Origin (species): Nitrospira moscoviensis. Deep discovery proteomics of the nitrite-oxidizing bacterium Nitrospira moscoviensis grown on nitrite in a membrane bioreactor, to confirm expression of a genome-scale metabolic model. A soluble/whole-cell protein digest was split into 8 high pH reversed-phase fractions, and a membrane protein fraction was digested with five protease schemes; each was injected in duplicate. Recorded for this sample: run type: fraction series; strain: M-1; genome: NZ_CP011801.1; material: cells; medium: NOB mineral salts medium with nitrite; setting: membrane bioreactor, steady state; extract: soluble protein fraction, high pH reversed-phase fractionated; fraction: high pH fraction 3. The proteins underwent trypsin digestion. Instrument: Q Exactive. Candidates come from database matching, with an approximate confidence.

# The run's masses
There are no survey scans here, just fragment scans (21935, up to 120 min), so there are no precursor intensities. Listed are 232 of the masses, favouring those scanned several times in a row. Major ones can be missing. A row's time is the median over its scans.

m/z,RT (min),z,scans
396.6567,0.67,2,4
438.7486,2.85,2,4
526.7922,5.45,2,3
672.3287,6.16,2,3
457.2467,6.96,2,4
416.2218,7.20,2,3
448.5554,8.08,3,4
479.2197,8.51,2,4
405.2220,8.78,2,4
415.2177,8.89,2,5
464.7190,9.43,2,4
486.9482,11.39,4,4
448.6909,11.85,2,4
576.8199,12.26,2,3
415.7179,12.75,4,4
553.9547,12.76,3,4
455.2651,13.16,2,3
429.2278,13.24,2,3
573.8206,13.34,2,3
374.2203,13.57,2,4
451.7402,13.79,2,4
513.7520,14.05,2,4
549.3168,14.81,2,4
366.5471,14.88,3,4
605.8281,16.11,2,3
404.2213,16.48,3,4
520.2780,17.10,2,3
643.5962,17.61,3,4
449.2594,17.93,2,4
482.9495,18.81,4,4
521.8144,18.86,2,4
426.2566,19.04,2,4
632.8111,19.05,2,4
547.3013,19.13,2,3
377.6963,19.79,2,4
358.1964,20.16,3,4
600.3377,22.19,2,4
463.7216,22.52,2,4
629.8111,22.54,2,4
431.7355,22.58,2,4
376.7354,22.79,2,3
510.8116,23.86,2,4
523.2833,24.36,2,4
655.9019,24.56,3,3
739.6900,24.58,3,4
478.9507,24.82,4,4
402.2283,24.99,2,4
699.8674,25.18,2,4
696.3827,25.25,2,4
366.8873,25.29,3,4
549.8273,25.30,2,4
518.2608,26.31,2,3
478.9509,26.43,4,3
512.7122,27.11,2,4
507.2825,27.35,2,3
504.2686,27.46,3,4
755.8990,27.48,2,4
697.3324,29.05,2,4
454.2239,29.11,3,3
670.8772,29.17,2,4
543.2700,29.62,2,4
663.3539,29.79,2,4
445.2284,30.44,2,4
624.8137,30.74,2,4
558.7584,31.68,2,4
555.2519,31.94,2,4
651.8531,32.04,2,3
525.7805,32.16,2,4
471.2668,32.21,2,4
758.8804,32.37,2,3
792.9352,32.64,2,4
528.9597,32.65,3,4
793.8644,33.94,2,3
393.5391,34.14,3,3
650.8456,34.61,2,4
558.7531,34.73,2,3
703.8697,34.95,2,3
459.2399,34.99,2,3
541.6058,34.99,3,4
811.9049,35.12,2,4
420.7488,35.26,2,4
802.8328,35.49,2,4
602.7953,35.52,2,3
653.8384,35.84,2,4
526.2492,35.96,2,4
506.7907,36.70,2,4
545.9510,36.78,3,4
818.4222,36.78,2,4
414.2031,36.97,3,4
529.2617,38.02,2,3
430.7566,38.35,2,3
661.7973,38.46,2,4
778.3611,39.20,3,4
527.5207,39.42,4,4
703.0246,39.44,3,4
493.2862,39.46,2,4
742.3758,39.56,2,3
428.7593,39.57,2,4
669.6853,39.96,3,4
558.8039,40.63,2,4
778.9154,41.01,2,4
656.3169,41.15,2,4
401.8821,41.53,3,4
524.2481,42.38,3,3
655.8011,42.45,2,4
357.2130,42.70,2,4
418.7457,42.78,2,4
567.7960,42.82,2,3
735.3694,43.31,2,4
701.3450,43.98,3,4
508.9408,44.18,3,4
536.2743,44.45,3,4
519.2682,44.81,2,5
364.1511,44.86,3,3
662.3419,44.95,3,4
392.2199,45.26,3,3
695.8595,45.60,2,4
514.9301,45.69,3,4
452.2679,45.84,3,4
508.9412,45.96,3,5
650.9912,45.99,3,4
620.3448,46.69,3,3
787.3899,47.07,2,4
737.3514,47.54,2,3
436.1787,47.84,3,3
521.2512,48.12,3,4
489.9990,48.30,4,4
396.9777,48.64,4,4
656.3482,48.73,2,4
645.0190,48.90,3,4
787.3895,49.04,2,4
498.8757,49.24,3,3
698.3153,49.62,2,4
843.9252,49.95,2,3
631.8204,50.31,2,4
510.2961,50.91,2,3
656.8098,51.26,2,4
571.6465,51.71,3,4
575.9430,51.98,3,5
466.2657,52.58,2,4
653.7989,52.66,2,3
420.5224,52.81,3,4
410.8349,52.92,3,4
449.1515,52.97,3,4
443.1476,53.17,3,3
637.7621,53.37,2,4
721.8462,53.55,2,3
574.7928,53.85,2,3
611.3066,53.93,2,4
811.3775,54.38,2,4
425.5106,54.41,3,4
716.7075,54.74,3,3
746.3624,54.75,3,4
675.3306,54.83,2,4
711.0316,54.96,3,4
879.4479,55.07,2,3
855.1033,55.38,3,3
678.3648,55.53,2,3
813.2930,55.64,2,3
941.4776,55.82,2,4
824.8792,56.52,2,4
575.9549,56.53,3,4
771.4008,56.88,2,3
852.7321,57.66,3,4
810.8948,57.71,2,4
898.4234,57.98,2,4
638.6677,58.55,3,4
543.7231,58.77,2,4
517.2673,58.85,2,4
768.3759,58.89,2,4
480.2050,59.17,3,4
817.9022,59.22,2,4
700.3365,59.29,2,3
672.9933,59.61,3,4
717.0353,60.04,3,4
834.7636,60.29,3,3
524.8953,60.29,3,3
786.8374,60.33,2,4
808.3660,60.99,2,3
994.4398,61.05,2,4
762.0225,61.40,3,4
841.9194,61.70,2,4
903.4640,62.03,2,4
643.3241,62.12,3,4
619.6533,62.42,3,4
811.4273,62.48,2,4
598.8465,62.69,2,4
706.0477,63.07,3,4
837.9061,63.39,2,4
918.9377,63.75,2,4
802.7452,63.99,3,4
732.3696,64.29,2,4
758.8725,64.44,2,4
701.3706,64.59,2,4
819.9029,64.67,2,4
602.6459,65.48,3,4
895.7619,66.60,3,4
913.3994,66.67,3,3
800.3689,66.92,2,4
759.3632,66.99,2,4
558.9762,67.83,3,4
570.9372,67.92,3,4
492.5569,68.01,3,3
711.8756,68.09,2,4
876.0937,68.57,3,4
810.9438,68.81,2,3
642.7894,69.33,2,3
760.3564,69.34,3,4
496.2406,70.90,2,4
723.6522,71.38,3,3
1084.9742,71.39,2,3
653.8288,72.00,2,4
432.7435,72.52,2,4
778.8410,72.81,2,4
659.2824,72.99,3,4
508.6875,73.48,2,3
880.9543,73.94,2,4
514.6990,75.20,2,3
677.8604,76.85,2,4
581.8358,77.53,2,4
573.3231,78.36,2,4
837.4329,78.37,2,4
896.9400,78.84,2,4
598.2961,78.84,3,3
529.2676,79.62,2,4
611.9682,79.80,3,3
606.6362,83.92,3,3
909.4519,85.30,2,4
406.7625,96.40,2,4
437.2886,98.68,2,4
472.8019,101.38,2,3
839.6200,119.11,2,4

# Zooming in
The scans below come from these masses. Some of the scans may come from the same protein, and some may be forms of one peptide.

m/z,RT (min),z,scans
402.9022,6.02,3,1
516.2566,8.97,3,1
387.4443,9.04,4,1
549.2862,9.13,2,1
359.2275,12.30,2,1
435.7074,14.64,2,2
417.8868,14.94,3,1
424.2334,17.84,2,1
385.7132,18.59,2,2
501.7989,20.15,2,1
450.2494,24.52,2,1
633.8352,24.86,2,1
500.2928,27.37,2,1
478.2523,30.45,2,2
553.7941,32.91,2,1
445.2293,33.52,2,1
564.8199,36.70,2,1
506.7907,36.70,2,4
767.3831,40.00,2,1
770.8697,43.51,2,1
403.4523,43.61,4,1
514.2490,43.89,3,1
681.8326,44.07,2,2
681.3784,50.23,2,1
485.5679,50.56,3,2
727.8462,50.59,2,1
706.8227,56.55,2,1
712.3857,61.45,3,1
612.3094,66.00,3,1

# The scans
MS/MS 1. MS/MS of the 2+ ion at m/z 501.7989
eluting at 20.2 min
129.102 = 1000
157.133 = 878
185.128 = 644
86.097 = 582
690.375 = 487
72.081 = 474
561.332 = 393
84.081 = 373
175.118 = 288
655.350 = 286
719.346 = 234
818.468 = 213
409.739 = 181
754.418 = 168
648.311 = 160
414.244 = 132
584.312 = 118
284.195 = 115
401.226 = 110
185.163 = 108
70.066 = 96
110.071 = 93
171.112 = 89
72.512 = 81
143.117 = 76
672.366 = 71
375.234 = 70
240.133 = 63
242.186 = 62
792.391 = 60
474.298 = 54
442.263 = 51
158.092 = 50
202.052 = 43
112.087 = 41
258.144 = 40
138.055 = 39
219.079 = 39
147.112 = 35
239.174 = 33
What each peak is: immonium V at 72.081, immonium K-NH3 at 84.081, immonium L/I at 86.097, immonium R-NH3 at 112.087, a(2) at 157.133, y(1)-NH3 at 158.092, y(1) at 175.118, b(2) at 185.128, int. KE-H2O at 240.133, int. LK at 242.186, int. KE at 258.144, y(3) at 375.234, y(7)-NH3^2+ at 401.226, y(7)^2+ at 409.739, b(4) at 442.263, y(4) at 474.298, y(5) at 561.332, y(6)-H2O at 672.366, y(6) at 690.375, y(7) at 818.468
Sequence: ALKESVSLR
Estimated confidence: secure, 99%
Other possibilities: n/a
Protein: ATP synthase subunit delta (atpH, A0A0K2G789)
Probably co-isolated: ALVAM(+15.99)SPAAR/2 at m/z 501.77, with b(3) at 284.195, y(4) at 414.244, y(6) at 648.311, y(7) at 719.346

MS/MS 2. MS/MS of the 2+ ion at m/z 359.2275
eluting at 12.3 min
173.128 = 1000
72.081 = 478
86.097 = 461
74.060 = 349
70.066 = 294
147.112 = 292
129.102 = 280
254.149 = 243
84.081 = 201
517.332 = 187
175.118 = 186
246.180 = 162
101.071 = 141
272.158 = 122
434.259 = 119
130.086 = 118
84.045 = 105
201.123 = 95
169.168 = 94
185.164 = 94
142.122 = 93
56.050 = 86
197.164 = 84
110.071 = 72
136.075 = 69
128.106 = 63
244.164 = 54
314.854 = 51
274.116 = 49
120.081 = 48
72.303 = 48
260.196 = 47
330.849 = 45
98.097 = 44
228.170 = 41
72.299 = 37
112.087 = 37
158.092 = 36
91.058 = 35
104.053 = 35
What each peak is: immonium V at 72.081, a(1) at 74.060, immonium K-NH3 at 84.081, immonium L/I at 86.097, y(1)-H2O at 129.102, y(1)-NH3 at 130.086, y(1) at 147.112, a(2) at 173.128, b(2) at 201.123, y(2)-H2O at 228.170, y(2) at 246.180, int. GTL-H2O at 254.149, int. GTL at 272.158, y(5) at 517.332
Sequence: TVGTLVK
Estimated confidence: favoured, 75%
Other possibilities: n/a
Protein: Putative Peptidase M16 (NITMOv2_4603, A0A0K2GJ59), if the peptide is right

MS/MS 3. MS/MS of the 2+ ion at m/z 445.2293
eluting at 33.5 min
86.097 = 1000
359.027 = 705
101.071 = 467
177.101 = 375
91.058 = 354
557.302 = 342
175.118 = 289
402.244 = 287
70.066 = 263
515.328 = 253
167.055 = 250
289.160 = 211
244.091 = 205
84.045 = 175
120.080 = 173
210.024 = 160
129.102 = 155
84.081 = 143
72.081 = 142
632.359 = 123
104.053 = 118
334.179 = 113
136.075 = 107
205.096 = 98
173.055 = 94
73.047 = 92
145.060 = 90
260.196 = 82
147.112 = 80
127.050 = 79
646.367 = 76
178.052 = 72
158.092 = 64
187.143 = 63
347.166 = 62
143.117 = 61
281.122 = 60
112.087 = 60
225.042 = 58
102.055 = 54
What each peak is: immonium L/I at 86.097, immonium M at 104.053, immonium R-NH3 at 112.087, a(2) at 145.060, y(1)-NH3 at 158.092, b(2) at 173.055, y(1) at 175.118, b(3) at 244.091, y(3) at 289.160, y(4) at 402.244, y(5) at 515.328, y(6) at 646.367
Sequence: GDAMLLGGR
Estimated confidence: secure, 99%
Other possibilities: n/a
Protein: Mercuric reductase (merA, A0A0K2GIB4)

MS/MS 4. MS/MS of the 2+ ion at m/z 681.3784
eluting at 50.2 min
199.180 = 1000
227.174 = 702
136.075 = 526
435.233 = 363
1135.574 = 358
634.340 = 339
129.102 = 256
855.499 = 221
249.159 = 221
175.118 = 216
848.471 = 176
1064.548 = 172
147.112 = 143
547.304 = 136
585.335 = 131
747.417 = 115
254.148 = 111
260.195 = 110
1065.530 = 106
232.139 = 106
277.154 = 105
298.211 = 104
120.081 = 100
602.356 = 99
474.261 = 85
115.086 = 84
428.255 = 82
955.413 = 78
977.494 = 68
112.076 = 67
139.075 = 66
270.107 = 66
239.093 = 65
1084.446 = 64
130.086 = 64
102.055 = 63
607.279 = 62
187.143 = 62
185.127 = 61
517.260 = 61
What each peak is: immonium E at 102.055, y(1)-H2O at 129.102, y(1)-NH3 at 130.086, y(1) at 147.112, int. LA at 185.127, a(2) at 199.180, b(2) at 227.174, y(2) at 260.195, b(3) at 298.211, y(5) at 547.304, y(6) at 634.340, y(7) at 747.417, y(8) at 848.471, y(9) at 977.494, y(10) at 1064.548, y(11) at 1135.574
Sequence: LLASETISGTELK
Estimated confidence: secure, 99%
Other possibilities: n/a
Protein: ATP-dependent zinc metalloprotease FtsH (ftsH, A0A0K2GHB2)

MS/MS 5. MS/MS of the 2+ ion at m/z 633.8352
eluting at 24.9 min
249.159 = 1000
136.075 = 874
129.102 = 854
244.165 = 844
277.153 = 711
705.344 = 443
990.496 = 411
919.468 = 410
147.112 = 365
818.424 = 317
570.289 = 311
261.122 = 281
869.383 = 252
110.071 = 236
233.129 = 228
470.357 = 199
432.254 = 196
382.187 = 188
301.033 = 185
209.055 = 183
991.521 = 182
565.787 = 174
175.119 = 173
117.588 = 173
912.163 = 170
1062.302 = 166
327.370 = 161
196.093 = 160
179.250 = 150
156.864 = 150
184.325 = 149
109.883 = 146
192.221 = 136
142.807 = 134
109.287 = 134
What each peak is: immonium Y at 136.075, y(1) at 175.119, a(2) at 249.159, b(2) at 277.153, y(3) at 432.254, y(6) at 705.344, y(7) at 818.424, y(8) at 919.468, y(9) at 990.496
Sequence: YLATLASDKER
Estimated confidence: secure, 99%
Other possibilities: n/a
Protein: Cytochrome c-552/4 domain-containing protein (NITMOv2_3615, A0A0K2GHB7)

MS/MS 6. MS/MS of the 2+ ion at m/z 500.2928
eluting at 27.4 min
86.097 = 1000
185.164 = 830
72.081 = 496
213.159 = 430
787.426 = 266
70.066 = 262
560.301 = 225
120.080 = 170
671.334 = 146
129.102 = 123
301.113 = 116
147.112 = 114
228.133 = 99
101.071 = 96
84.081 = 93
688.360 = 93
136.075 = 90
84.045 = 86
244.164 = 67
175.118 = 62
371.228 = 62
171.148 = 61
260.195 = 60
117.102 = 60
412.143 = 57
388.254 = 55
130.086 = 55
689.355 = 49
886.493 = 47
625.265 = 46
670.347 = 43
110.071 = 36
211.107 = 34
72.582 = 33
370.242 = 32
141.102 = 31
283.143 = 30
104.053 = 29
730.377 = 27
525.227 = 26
What each peak is: immonium V at 72.081, immonium Q-NH3 at 84.045, immonium K-NH3 at 84.081, immonium L/I at 86.097, immonium Q at 101.071, y(1)-H2O at 129.102, y(1)-NH3 at 130.086, y(1) at 147.112, a(2) at 185.164, b(2) at 213.159, int. VQ at 228.133, y(2) at 260.195, int. QGD at 301.113, y(3)-H2O at 370.242, y(3)-NH3 at 371.228, y(3) at 388.254, y(5) at 560.301, y(6)-H2O at 670.347, y(6)-NH3 at 671.334, y(6) at 688.360, y(7) at 787.426, y(8) at 886.493
Sequence: IVVQGDQLK
Estimated confidence: secure, 99%
Other possibilities: n/a
Protein: Nitrogen regulatory protein P-II (glnB, A0A0K2GFB2)

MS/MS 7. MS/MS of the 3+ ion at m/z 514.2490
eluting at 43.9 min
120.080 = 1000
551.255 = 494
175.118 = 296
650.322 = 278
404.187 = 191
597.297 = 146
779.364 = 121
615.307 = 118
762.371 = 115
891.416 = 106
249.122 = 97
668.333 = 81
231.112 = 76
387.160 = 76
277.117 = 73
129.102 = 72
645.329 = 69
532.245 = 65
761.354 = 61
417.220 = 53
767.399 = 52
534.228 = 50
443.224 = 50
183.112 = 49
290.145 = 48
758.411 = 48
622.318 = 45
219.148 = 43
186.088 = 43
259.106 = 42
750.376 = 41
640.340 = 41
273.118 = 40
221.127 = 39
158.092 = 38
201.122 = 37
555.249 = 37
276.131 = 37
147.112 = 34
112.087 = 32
What each peak is: immonium R-NH3 at 112.087, immonium F at 120.080, y(1)-NH3 at 158.092, y(1) at 175.118, int. GQ at 186.088, b(5)-NH3^2+ at 249.122, int. FE-H2O at 259.106, y(2)-NH3 at 273.118, y(4)^2+ at 276.131, int. FE at 277.117, y(2) at 290.145, y(3)-NH3 at 387.160, y(3) at 404.187, b(4) at 443.224, y(4)-NH3 at 534.228, y(4) at 551.255, b(6)-H2O at 597.297, b(6) at 615.307, y(5) at 650.322, y(6)-H2O at 761.354, b(7) at 762.371, y(6) at 779.364, b(8) at 891.416
Sequence: KGQEATFEVFNDR
Estimated confidence: secure, 99%
Other possibilities: n/a
Protein: Uncharacterized protein (NITMOv2_2093, A0A0K2GC31)

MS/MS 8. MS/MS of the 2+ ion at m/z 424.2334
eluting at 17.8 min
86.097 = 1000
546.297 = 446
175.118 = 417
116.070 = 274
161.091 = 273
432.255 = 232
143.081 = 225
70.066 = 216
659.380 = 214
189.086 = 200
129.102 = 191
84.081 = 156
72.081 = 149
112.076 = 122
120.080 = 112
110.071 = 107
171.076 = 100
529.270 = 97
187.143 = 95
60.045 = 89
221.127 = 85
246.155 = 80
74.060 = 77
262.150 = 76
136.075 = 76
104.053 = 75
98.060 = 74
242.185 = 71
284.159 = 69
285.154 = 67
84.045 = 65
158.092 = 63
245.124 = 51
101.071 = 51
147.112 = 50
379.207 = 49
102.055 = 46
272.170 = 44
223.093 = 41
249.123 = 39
What each peak is: a(1) at 60.045, immonium T at 74.060, immonium L/I at 86.097, y(1)-NH3 at 158.092, a(2) at 161.091, b(2)-H2O at 171.076, y(1) at 175.118, b(2) at 189.086, y(2)-NH3 at 245.124, y(2) at 262.150, b(3)-H2O at 284.159, int. LNG at 285.154, y(4) at 432.255, y(5)-NH3 at 529.270, y(5) at 546.297, y(6) at 659.380
Sequence: STLNGLSR
Estimated confidence: secure, 99%
Other possibilities: n/a
Protein: ATP synthase subunit delta (atpH, A0A0K2G789)

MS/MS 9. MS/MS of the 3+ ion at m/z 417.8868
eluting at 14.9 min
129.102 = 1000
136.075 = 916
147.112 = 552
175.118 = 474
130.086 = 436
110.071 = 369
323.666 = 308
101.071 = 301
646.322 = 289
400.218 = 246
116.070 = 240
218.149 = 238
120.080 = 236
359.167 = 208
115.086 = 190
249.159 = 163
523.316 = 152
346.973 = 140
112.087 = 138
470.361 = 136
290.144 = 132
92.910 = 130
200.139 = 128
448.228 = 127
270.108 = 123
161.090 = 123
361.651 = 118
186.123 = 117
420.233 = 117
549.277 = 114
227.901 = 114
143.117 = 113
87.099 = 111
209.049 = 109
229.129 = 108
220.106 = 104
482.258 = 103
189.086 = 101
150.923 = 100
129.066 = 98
What each peak is: -
Sequence: no reliable match

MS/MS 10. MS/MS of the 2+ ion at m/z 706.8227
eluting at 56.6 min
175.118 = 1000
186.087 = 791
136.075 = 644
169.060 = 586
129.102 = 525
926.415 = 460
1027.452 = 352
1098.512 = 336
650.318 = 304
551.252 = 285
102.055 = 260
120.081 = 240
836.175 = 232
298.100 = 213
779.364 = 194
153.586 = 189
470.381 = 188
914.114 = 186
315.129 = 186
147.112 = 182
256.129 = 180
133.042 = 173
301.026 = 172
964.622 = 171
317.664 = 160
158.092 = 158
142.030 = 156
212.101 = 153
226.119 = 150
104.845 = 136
Compared with scan 7, this peptide measures about 128.09 Da lighter. Recurring here: scan 7's y(1), y(4), y(5) and y(6). Moved by the same mass: that scan's b(4) to 315.129 (b(3) here).
What each peak is: immonium E at 102.055, immonium F at 120.081, a(2) at 158.092, b(2)-NH3 at 169.060, y(1) at 175.118, b(2) at 186.087, b(3)-NH3 at 298.100, b(3) at 315.129, y(4) at 551.252, y(5) at 650.318, y(6) at 779.364, y(7) at 926.415, y(9) at 1098.512
Sequence: GQEATFEVFNDR
Estimated confidence: secure, 99%
Other possibilities: n/a
Protein: Uncharacterized protein (NITMOv2_2093, A0A0K2GC31)

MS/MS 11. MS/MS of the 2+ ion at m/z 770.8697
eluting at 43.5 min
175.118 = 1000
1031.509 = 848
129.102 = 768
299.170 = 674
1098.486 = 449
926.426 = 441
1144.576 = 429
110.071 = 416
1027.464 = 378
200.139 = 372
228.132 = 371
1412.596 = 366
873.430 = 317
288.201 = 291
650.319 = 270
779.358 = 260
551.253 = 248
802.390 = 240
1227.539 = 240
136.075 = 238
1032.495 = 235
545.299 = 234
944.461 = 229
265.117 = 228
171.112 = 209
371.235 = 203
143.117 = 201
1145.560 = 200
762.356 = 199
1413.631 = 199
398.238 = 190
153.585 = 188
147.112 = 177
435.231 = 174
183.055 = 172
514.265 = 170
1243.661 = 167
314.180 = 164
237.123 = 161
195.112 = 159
The same neutral mass as scan 7, at another charge and at about the same time. Recurring here: that scan's y(1), y(4), y(5) and y(6).
What each peak is: y(1) at 175.118, b(3) at 314.180, b(5) at 514.265, y(4) at 551.253, y(5) at 650.319, precursor-NH3^2+ at 762.356, y(6) at 779.358, y(7) at 926.426, y(8) at 1027.464, y(10) at 1227.539
Sequence: KGQEATFEVFNDR
Estimated confidence: secure, 99%
Other possibilities: n/a
Protein: Uncharacterized protein (NITMOv2_2093, A0A0K2GC31)

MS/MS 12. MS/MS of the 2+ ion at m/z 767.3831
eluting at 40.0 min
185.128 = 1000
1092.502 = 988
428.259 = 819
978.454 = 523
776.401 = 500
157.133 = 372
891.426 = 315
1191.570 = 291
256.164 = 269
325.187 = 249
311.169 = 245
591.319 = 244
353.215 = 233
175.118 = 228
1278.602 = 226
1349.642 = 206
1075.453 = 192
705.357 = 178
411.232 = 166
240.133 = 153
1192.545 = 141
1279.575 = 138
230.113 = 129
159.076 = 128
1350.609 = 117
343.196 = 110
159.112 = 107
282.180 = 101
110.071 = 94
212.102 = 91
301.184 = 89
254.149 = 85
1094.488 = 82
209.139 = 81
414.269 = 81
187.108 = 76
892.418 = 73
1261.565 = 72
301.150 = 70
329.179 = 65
What each peak is: a(2) at 157.133, int. AS at 159.076, int. SV-CO at 159.112, y(1) at 175.118, b(2) at 185.128, int. SV at 187.108, int. AAS-H2O at 212.102, int. AAS at 230.113, int. PGV at 254.149, b(3) at 256.164, int. SVN at 301.150, b(4)-H2O at 325.187, int. AASV at 329.179, b(4) at 343.196, y(4)-NH3 at 411.232, y(4) at 428.259, y(5) at 591.319, y(7) at 776.401, y(8) at 891.426, y(9) at 978.454, y(10) at 1092.502, y(11) at 1191.570, y(12)-NH3 at 1261.565, y(12) at 1278.602, y(13) at 1349.642
Sequence: IAASVNSDANYPGVR
Estimated confidence: secure, 99%
Other possibilities: n/a
Protein: Putative Peptidase M16 (NITMOv2_4603, A0A0K2GJ59)

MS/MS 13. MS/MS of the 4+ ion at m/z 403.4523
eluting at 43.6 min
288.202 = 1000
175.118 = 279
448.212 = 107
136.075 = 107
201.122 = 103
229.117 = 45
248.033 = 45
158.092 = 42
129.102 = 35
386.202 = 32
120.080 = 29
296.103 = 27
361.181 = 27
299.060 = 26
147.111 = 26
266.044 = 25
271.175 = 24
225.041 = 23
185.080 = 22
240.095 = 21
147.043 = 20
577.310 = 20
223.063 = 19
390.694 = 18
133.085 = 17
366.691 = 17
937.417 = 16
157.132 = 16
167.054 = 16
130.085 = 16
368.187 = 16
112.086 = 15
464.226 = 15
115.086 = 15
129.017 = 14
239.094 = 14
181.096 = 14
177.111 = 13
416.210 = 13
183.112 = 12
What each peak is: immonium R-NH3 at 112.086, immonium Y at 136.075, y(1)-NH3 at 158.092, y(1) at 175.118, y(3)^2+ at 181.096, y(3) at 361.181, y(4) at 448.212, b(8) at 937.417
Sequence: RKGDGMYELISGER
Estimated confidence: probable, 90%
Other possibilities: n/a
Protein: Chromosomal partitioning protein ParB (parB, A0A0K2G720)

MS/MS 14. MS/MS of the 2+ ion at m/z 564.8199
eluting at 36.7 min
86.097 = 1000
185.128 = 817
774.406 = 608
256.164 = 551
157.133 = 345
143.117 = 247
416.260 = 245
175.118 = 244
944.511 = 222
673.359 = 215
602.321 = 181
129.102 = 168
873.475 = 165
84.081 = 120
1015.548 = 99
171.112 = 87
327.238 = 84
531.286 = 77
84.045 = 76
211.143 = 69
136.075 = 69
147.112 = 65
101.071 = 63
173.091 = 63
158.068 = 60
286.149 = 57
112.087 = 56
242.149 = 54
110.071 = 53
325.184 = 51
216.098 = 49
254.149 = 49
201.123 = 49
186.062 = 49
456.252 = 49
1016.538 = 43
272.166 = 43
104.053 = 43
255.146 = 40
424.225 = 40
What each peak is: immonium Q-NH3 at 84.045, immonium L/I at 86.097, immonium Q at 101.071, immonium R-NH3 at 112.087, int. AV-CO at 143.117, a(2) at 157.133, int. AV at 171.112, int. TA at 173.091, y(1) at 175.118, b(2) at 185.128, int. VT at 201.123, int. IQ at 242.149, b(3) at 256.164, y(2)-NH3 at 286.149, y(3) at 416.260, y(4) at 531.286, y(5) at 602.321, y(6) at 673.359, y(7) at 774.406, y(8) at 873.475, y(9) at 944.511, y(10) at 1015.548
Sequence: IAAVTAADIQR
Estimated confidence: secure, 99%
Other possibilities: n/a
Protein: Putative Peptidase M16 (NITMOv2_4603, A0A0K2GJ59)

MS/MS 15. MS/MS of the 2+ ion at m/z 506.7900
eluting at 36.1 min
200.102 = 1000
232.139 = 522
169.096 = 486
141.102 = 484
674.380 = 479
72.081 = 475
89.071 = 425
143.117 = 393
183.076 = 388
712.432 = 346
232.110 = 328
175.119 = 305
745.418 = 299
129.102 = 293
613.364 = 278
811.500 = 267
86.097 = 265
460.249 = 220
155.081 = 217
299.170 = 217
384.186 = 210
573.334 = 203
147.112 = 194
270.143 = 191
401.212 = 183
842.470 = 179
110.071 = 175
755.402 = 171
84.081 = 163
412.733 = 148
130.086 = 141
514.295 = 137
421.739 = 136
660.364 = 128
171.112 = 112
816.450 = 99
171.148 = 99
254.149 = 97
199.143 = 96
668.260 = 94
What each peak is: immonium V at 72.081, immonium L/I at 86.097, a(2) at 143.117, b(2) at 171.112, y(1) at 175.119, y(2) at 232.139, int. PAT at 270.143, y(8)-H2O^2+ at 412.733, y(8)^2+ at 421.739, y(4) at 460.249, y(5) at 573.334, y(6) at 674.380, y(7) at 745.418, y(8) at 842.470
Sequence: AVPATIIDGR
Estimated confidence: secure, 99%
Other possibilities: n/a
Protein: Putative Thioredoxin (NITMOv2_2266, A0A0K2GDI8)
Probably co-isolated: AQVVVIPER/2 at m/z 505.80, with b(2) at 200.102, b(3) at 299.170, y(3) at 401.212, y(4) at 514.295, y(5) at 613.364, y(6) at 712.432, y(7) at 811.500

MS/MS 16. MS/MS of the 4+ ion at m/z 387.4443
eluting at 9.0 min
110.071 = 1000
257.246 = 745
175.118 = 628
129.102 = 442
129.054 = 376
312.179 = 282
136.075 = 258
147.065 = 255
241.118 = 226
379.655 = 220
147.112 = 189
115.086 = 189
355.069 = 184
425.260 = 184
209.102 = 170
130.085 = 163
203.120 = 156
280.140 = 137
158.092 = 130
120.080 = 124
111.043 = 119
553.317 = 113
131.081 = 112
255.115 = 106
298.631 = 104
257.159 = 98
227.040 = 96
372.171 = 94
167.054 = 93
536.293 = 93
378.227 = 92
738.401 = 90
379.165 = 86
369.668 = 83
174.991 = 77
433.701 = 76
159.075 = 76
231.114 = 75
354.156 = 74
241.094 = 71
What each peak is: immonium H at 110.071, a(2) at 115.086, int. SA-CO at 131.081, immonium Y at 136.075, y(1)-NH3 at 158.092, int. SA at 159.075, y(1) at 175.118, int. AH at 209.102, b(3) at 280.140, y(2) at 312.179, b(7)^2+ at 369.668, y(3) at 425.260, b(9)^2+ at 433.701, y(4)-NH3 at 536.293, y(4) at 553.317, y(6) at 738.401
Sequence: AAHAYHSAGQQLHR
Estimated confidence: secure, 99%
Other possibilities: n/a
Protein: Potassium channel domain-containing protein (NITMOv2_1356, A0A0K2GA84)

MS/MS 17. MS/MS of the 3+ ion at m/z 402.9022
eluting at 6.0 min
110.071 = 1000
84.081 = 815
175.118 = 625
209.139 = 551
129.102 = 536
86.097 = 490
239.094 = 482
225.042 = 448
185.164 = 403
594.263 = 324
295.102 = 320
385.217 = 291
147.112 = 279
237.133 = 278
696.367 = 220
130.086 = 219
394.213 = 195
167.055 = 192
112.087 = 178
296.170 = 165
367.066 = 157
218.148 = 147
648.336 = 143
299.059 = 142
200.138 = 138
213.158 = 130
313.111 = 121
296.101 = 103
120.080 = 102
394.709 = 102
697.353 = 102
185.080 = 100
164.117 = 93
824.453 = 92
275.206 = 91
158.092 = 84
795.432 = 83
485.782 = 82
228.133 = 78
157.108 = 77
What each peak is: immonium K-NH3 at 84.081, immonium L/I at 86.097, immonium H at 110.071, immonium R-NH3 at 112.087, y(1)-H2O at 129.102, y(1)-NH3 at 130.086, y(1) at 147.112, a(2) at 209.139, b(2) at 237.133, y(2) at 275.206, y(8)^2+ at 485.782
Sequence: HVLVDRPDKK
Estimated confidence: probable, 90%
Other possibilities: n/a
Protein: ATP-dependent zinc metalloprotease FtsH (ftsH, A0A0K2GHB2)

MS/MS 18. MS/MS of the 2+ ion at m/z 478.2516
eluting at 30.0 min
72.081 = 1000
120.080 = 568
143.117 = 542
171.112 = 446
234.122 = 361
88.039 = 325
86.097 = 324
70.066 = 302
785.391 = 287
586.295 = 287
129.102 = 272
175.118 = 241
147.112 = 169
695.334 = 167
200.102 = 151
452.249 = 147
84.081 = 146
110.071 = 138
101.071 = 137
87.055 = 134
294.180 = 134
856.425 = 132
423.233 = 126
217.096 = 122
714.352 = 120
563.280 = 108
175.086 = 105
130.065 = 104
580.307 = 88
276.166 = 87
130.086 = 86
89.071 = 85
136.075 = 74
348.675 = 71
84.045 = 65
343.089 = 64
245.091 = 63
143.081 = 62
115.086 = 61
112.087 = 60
What each peak is: immonium V at 72.081, immonium Q-NH3 at 84.045, immonium Q at 101.071, immonium R-NH3 at 112.087, int. AA-CO at 115.086, immonium F at 120.080, immonium Y at 136.075, int. AA at 143.081, a(2) at 143.117, b(2) at 171.112, y(1) at 175.118, int. AQ at 200.102, y(2) at 276.166, y(5)-H2O^2+ at 348.675, y(3) at 423.233, y(4) at 586.295, y(5) at 714.352, y(6) at 785.391, y(7) at 856.425
Sequence: VAAQYFTR
Estimated confidence: secure, 99%
Other possibilities: n/a
Protein: Putative Peptidase M16 (NITMOv2_4603, A0A0K2GJ59)

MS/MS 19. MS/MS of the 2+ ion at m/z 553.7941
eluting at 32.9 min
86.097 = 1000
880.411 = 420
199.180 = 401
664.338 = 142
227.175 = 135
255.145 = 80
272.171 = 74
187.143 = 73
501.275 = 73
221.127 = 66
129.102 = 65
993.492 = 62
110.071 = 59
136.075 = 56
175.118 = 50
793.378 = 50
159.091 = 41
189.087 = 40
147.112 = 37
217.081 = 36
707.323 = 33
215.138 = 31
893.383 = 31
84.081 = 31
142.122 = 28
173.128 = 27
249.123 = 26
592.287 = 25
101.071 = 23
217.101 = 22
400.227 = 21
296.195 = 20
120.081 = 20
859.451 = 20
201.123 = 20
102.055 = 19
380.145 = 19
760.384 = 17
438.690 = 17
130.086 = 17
What each peak is: immonium L/I at 86.097, immonium Q at 101.071, immonium E at 102.055, immonium Y at 136.075, int. LS-CO at 173.128, y(1) at 175.118, int. SE-CO at 189.087, a(2) at 199.180, int. LS at 201.123, int. SE at 217.081, b(2) at 227.175, y(2)-NH3 at 255.145, y(2) at 272.171, b(3)-H2O at 296.195, int. SEY at 380.145, y(3) at 400.227, y(4) at 501.275, y(5) at 664.338, y(6) at 793.378, y(7) at 880.411, y(8) at 993.492
Sequence: ILSEYTQPR
Estimated confidence: secure, 99%
Other possibilities: n/a
Protein: Cytochrome c-552/4 domain-containing protein (NITMOv2_3615, A0A0K2GHB7)

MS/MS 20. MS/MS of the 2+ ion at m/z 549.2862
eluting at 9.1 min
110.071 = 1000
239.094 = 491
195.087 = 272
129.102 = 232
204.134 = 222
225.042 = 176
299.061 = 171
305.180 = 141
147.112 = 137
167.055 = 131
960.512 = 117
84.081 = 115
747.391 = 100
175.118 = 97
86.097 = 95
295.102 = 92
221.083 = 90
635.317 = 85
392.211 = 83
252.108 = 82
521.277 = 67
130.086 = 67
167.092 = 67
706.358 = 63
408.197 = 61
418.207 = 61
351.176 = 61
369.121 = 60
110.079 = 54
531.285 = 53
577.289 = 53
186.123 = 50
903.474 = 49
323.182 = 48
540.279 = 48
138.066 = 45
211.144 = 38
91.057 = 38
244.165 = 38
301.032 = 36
What each peak is: immonium K-NH3 at 84.081, immonium L/I at 86.097, immonium H at 110.071, y(1)-H2O at 129.102, y(1)-NH3 at 130.086, y(1) at 147.112, a(2) at 167.092, y(2)-H2O at 186.123, b(2) at 195.087, y(2) at 204.134, b(3) at 252.108, y(3) at 305.180, a(4) at 323.182, b(4) at 351.176, y(4) at 392.211, b(5) at 408.197, b(6) at 521.277, precursor-H2O^2+ at 540.279, y(6) at 577.289, b(7) at 635.317, b(8) at 706.358, y(8) at 747.391, y(10) at 903.474, y(11) at 960.512
Sequence: HGGVGLNASTGK
Estimated confidence: secure, 99%
Other possibilities: n/a
Protein: Putative Peptidase M16 (NITMOv2_4603, A0A0K2GJ59)

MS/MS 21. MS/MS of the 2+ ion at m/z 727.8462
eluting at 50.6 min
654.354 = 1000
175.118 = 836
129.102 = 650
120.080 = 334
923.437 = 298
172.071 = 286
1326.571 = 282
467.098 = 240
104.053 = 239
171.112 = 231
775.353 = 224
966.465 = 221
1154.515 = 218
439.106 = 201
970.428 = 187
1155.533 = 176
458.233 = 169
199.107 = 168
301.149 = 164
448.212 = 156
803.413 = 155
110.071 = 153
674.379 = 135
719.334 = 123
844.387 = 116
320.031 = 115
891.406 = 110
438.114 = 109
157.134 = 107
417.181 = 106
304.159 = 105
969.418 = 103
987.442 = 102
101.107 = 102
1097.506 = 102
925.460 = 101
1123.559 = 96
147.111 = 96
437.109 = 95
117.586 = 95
What each peak is: a(1) at 101.107, immonium M at 104.053, y(1) at 175.118, b(3) at 301.149, y(2) at 304.159, y(4) at 448.212, y(6) at 674.379, precursor-NH3^2+ at 719.334, y(7) at 803.413
Sequence: KGDGMYELISGER
Estimated confidence: secure, 99%
Other possibilities: n/a
Protein: Chromosomal partitioning protein ParB (parB, A0A0K2G720)
Probably co-isolated: TPMSLGPDPVPADR/2 at m/z 726.86, with b(2) at 199.107, b(4) at 417.181, y(4) at 458.233, y(6) at 654.354, y(11) at 1123.559

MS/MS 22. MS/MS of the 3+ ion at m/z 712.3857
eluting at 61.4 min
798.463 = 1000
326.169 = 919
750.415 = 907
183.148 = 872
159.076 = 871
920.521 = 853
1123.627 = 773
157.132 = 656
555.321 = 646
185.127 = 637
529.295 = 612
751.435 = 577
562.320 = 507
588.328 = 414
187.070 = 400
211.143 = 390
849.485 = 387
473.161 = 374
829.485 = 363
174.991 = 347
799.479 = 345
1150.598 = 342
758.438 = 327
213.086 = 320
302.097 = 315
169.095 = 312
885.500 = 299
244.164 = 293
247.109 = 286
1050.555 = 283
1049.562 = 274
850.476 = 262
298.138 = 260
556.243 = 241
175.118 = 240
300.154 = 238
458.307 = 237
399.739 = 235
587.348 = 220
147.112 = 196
What each peak is: y(1) at 147.112, a(2) at 157.132, b(2) at 185.127, int. PAE at 298.138, int. AVE at 300.154, b(6) at 555.321, y(5) at 588.328, b(8) at 751.435, y(7) at 758.438, y(8) at 829.485
Sequence: ALAGKNPVPAEEQAAVEALQK via the M+1 peak
Estimated confidence: probable, 90%
Other possibilities: n/a
Protein: Putative Peptidase M16 (NITMOv2_4603, A0A0K2GJ59)

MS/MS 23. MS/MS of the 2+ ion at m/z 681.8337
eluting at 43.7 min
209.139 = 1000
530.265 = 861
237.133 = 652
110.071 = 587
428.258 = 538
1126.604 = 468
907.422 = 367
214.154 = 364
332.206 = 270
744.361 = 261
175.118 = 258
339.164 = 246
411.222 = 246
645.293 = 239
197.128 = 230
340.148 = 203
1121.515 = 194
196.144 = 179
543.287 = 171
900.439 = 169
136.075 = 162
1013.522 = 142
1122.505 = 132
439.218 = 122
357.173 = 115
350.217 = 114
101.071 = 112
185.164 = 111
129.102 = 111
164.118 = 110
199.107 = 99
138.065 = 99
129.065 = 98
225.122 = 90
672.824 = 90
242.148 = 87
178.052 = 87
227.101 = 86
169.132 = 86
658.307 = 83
What each peak is: a(1) at 101.071, immonium Y at 136.075, y(1) at 175.118, a(2) at 214.154, b(2)-NH3 at 225.122, b(2) at 242.148, b(3)-H2O at 339.164, b(3)-NH3 at 340.148, b(3) at 357.173, b(4)-NH3 at 439.218, y(6) at 530.265, y(7) at 645.293, precursor-H2O^2+ at 672.824, y(8) at 744.361, y(9) at 907.422, y(11) at 1121.515
Sequence: QIDVYVN(+0.98)GPGSGR
Estimated confidence: secure, 99%
Other possibilities: n/a
Protein: Small ribosomal subunit protein uS11 (rpsK, A0A0K2G9W5)

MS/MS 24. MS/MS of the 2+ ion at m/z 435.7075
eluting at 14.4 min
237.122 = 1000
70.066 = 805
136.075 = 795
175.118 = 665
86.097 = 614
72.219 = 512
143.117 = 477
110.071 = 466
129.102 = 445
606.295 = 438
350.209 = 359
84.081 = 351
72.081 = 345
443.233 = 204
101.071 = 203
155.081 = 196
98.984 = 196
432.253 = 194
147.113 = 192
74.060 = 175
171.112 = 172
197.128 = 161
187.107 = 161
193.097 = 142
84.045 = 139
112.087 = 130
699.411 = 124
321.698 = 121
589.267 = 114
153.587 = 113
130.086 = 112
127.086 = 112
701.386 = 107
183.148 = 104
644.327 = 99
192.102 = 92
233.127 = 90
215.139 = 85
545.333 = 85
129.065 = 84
What each peak is: immonium P at 70.066, a(1) at 74.060, immonium R-NH3 at 112.087, immonium Y at 136.075, y(1) at 175.118, a(2) at 237.122, y(4) at 443.233, y(5)-NH3 at 589.267, y(5) at 606.295
Sequence: TYYGPNR
Estimated confidence: probable, 95%
Other possibilities: n/a
Protein: Putative Peptidase M16 (NITMOv2_4603, A0A0K2GJ59)

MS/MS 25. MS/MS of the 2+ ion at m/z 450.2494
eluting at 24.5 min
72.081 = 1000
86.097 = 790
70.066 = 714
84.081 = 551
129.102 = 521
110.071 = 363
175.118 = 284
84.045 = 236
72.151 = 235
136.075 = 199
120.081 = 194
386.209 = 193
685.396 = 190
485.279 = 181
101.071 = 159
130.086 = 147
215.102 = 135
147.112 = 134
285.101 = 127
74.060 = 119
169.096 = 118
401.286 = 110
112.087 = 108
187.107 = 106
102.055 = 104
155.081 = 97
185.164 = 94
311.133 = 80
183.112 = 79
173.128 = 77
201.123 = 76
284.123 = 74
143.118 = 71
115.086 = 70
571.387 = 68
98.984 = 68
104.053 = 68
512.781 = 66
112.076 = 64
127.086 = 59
What each peak is: immonium P at 70.066, immonium V at 72.081, immonium L/I at 86.097, immonium R-NH3 at 112.087, int. SI-CO at 173.128, y(1) at 175.118, int. SI-H2O at 183.112, a(2) at 187.107, int. SI at 201.123, b(2) at 215.102, b(3)-H2O at 284.123, y(3) at 386.209, y(4) at 485.279, y(6) at 685.396
Sequence: VDSIVPNR
Estimated confidence: probable, 95%
Other possibilities: n/a
Protein: Chromosomal partitioning protein ParB (parB, A0A0K2G720)

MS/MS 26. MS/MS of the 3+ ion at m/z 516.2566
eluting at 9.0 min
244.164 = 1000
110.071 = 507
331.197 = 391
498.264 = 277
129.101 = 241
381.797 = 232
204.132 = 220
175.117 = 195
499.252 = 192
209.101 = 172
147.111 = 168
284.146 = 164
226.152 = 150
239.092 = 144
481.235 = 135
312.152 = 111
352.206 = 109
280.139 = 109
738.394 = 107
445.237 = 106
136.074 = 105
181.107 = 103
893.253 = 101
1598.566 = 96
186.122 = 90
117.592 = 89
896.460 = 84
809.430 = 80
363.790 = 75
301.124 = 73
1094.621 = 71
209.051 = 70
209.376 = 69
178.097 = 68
Same neutral mass as scan 16, in a different charge state and at about the same time. Shared peaks include that scan's b(3), y(1) and y(6).
What each peak is: immonium H at 110.071, immonium Y at 136.074, y(1) at 175.117, b(3) at 280.139, y(6) at 738.394, y(7) at 809.430, y(8) at 896.460
Sequence: AAHAYHSAGQQLHR
Estimated confidence: probable, 90%
Other possibilities: n/a
Protein: Potassium channel domain-containing protein (NITMOv2_1356, A0A0K2GA84)

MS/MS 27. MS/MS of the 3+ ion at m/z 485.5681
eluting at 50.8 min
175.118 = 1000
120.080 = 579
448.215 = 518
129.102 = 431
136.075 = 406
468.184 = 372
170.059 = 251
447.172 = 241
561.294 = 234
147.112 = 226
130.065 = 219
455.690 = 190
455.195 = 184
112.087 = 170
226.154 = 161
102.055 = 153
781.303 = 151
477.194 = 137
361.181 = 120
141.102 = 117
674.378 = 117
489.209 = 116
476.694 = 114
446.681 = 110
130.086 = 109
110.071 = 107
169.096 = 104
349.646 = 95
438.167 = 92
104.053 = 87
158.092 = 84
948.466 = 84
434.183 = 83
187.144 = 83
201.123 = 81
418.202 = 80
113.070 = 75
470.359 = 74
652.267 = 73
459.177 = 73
The same neutral mass as scan 21, in a different charge state and at about the same time. The peaks in common include scan 21's y(1), y(4) and y(6).
What each peak is: immonium E at 102.055, immonium M at 104.053, immonium R-NH3 at 112.087, immonium Y at 136.075, y(1)-NH3 at 158.092, b(2)-NH3 at 169.096, y(1) at 175.118, int. IS at 201.123, y(3) at 361.181, y(4) at 448.215, b(5) at 489.209, y(5) at 561.294, b(6) at 652.267, y(6) at 674.378, b(7) at 781.303, y(8)-H2O at 948.466
Sequence: KGDGMYELISGER
Estimated confidence: secure, 99%
Other possibilities: n/a
Protein: Chromosomal partitioning protein ParB (parB, A0A0K2G720)

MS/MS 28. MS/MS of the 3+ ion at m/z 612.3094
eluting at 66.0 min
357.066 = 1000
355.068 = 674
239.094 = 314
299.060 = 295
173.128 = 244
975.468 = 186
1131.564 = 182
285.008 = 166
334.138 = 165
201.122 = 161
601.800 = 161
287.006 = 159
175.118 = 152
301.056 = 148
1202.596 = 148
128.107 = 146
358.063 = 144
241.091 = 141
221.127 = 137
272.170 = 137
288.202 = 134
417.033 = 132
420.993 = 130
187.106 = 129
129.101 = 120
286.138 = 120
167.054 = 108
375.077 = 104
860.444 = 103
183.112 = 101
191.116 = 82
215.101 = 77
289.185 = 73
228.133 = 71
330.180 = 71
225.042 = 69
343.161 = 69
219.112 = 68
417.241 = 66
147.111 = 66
What each peak is: a(2) at 173.128, y(1) at 175.118, b(2)-H2O at 183.112, b(2) at 201.122, int. VAG at 228.133, int. ADV at 286.138, y(2) at 288.202, b(3)-H2O at 330.180, int. FAD at 334.138, int. DVAG at 343.161, y(3) at 417.241, y(11)^2+ at 601.800, b(9) at 860.444, b(10) at 975.468, y(10) at 1131.564, y(11) at 1202.596
Sequence: VTFADVAGVDEAKDELR
Estimated confidence: secure, 99%
Other possibilities: n/a
Protein: ATP-dependent zinc metalloprotease FtsH (ftsH, A0A0K2GHB2)

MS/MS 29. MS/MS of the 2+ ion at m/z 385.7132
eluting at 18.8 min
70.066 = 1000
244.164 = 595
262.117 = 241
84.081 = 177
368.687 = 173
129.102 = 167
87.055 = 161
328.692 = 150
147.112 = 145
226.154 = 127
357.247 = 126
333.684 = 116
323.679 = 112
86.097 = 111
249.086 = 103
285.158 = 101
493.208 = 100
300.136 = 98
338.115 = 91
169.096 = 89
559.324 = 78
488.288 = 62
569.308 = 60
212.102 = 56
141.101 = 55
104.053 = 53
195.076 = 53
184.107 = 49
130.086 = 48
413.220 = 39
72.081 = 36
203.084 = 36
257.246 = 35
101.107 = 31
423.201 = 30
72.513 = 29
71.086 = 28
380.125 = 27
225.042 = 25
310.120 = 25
What each peak is: immonium P at 70.066, immonium K-NH3 at 84.081, immonium L/I at 86.097, a(1) at 87.055, immonium K at 101.107, immonium M at 104.053, y(1)-H2O at 129.102, y(1)-NH3 at 130.086, int. PA-CO at 141.101, y(1) at 147.112, int. PA at 169.096, a(2) at 184.107, b(2)-NH3 at 195.076, int. AM at 203.084, b(2) at 212.102, y(2)-H2O at 226.154, y(2) at 244.164, int. PAM at 300.136, y(6)^2+ at 328.692, y(3) at 357.247, int. PAML at 413.220, y(4) at 488.288, y(5) at 559.324
Sequence: NPAMLPK
Estimated confidence: secure, 99%
Other possibilities: n/a
Protein: Uncharacterized protein (NITMOv2_3924, A0A0K2GHH2)

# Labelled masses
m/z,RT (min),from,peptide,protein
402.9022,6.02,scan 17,HVLVDRPDKK,ftsH
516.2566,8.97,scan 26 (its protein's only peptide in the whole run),AAHAYHSAGQQLHR,Potassium channel domain-containing protein (A0A0K2GA84) (rests on one peptide)
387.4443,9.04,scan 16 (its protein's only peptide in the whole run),AAHAYHSAGQQLHR,Potassium channel domain-containing protein (A0A0K2GA84) (rests on one peptide)
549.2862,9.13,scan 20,HGGVGLNASTGK,Putative Peptidase M16 (A0A0K2GJ59)
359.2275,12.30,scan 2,TVGTLVK (uncertain),"Putative Peptidase M16 (A0A0K2GJ59), if the peptide is right"
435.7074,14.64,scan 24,TYYGPNR,Putative Peptidase M16 (A0A0K2GJ59)
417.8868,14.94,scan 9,unlabelled,-
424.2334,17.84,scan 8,STLNGLSR,atpH
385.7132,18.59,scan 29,NPAMLPK,Uncharacterized protein (A0A0K2GHH2)
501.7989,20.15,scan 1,ALKESVSLR,atpH
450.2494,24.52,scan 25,VDSIVPNR,parB
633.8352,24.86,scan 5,YLATLASDKER,Cytochrome c-552/4 domain-containing protein (A0A0K2GHB7)
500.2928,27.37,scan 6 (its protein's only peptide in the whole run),IVVQGDQLK,glnB (rests on one peptide)
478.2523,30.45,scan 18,VAAQYFTR,Putative Peptidase M16 (A0A0K2GJ59)
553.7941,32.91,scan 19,ILSEYTQPR,Cytochrome c-552/4 domain-containing protein (A0A0K2GHB7)
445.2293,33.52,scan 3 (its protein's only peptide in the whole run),GDAMLLGGR,merA (rests on one peptide)
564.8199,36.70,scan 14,IAAVTAADIQR,Putative Peptidase M16 (A0A0K2GJ59)
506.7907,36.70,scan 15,AVPATIIDGR,Putative Thioredoxin (A0A0K2GDI8)
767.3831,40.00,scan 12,IAASVNSDANYPGVR,Putative Peptidase M16 (A0A0K2GJ59)
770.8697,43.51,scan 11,KGQEATFEVFNDR,Uncharacterized protein (A0A0K2GC31)
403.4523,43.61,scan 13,RKGDGMYELISGER,parB
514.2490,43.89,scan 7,KGQEATFEVFNDR,Uncharacterized protein (A0A0K2GC31)
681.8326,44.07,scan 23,QIDVYVN(+0.98)GPGSGR,rpsK
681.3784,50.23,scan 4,LLASETISGTELK,ftsH
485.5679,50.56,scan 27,KGDGMYELISGER,parB
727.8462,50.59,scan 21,KGDGMYELISGER,parB
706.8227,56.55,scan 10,GQEATFEVFNDR,Uncharacterized protein (A0A0K2GC31)
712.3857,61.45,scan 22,ALAGKNPVPAEEQAAVEALQK via the M+1 peak,Putative Peptidase M16 (A0A0K2GJ59)
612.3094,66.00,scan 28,VTFADVAGVDEAKDELR,ftsH

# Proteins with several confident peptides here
- Scans 1 and 8: 2 peptides of ATP synthase subunit delta (atpH, A0A0K2G789). These scans cover residues 47-63 of its 198 residues.
- Scans 4, 17 and 28: 3 peptides of ATP-dependent zinc metalloprotease FtsH (ftsH, A0A0K2GHB2). These scans cover residues 155-171, 321-330 and 583-595 of its 601 residues.
- Scans 5 and 19: 2 peptides of Cytochrome c-552/4 domain-containing protein (NITMOv2_3615, A0A0K2GHB7). These scans cover residues 408-418 and 424-432 of its 441 residues.
- Scans 7, 10 and 11: 2 peptides of Uncharacterized protein (NITMOv2_2093, A0A0K2GC31). These scans cover residues 44-56 of its 121 residues.
- Scans 12, 14, 18, 20, 22 and 24: 6 peptides of Putative Peptidase M16 (NITMOv2_4603, A0A0K2GJ59). These scans cover residues 140-160, 185-196, 291-297, 396-410 and 496-514 of its 543 residues. Scan 2 may belong here too.
- Scans 13, 21, 25 and 27: 3 peptides of Chromosomal partitioning protein ParB (parB, A0A0K2G720). These scans cover residues 33-40 and 72-85 of its 282 residues.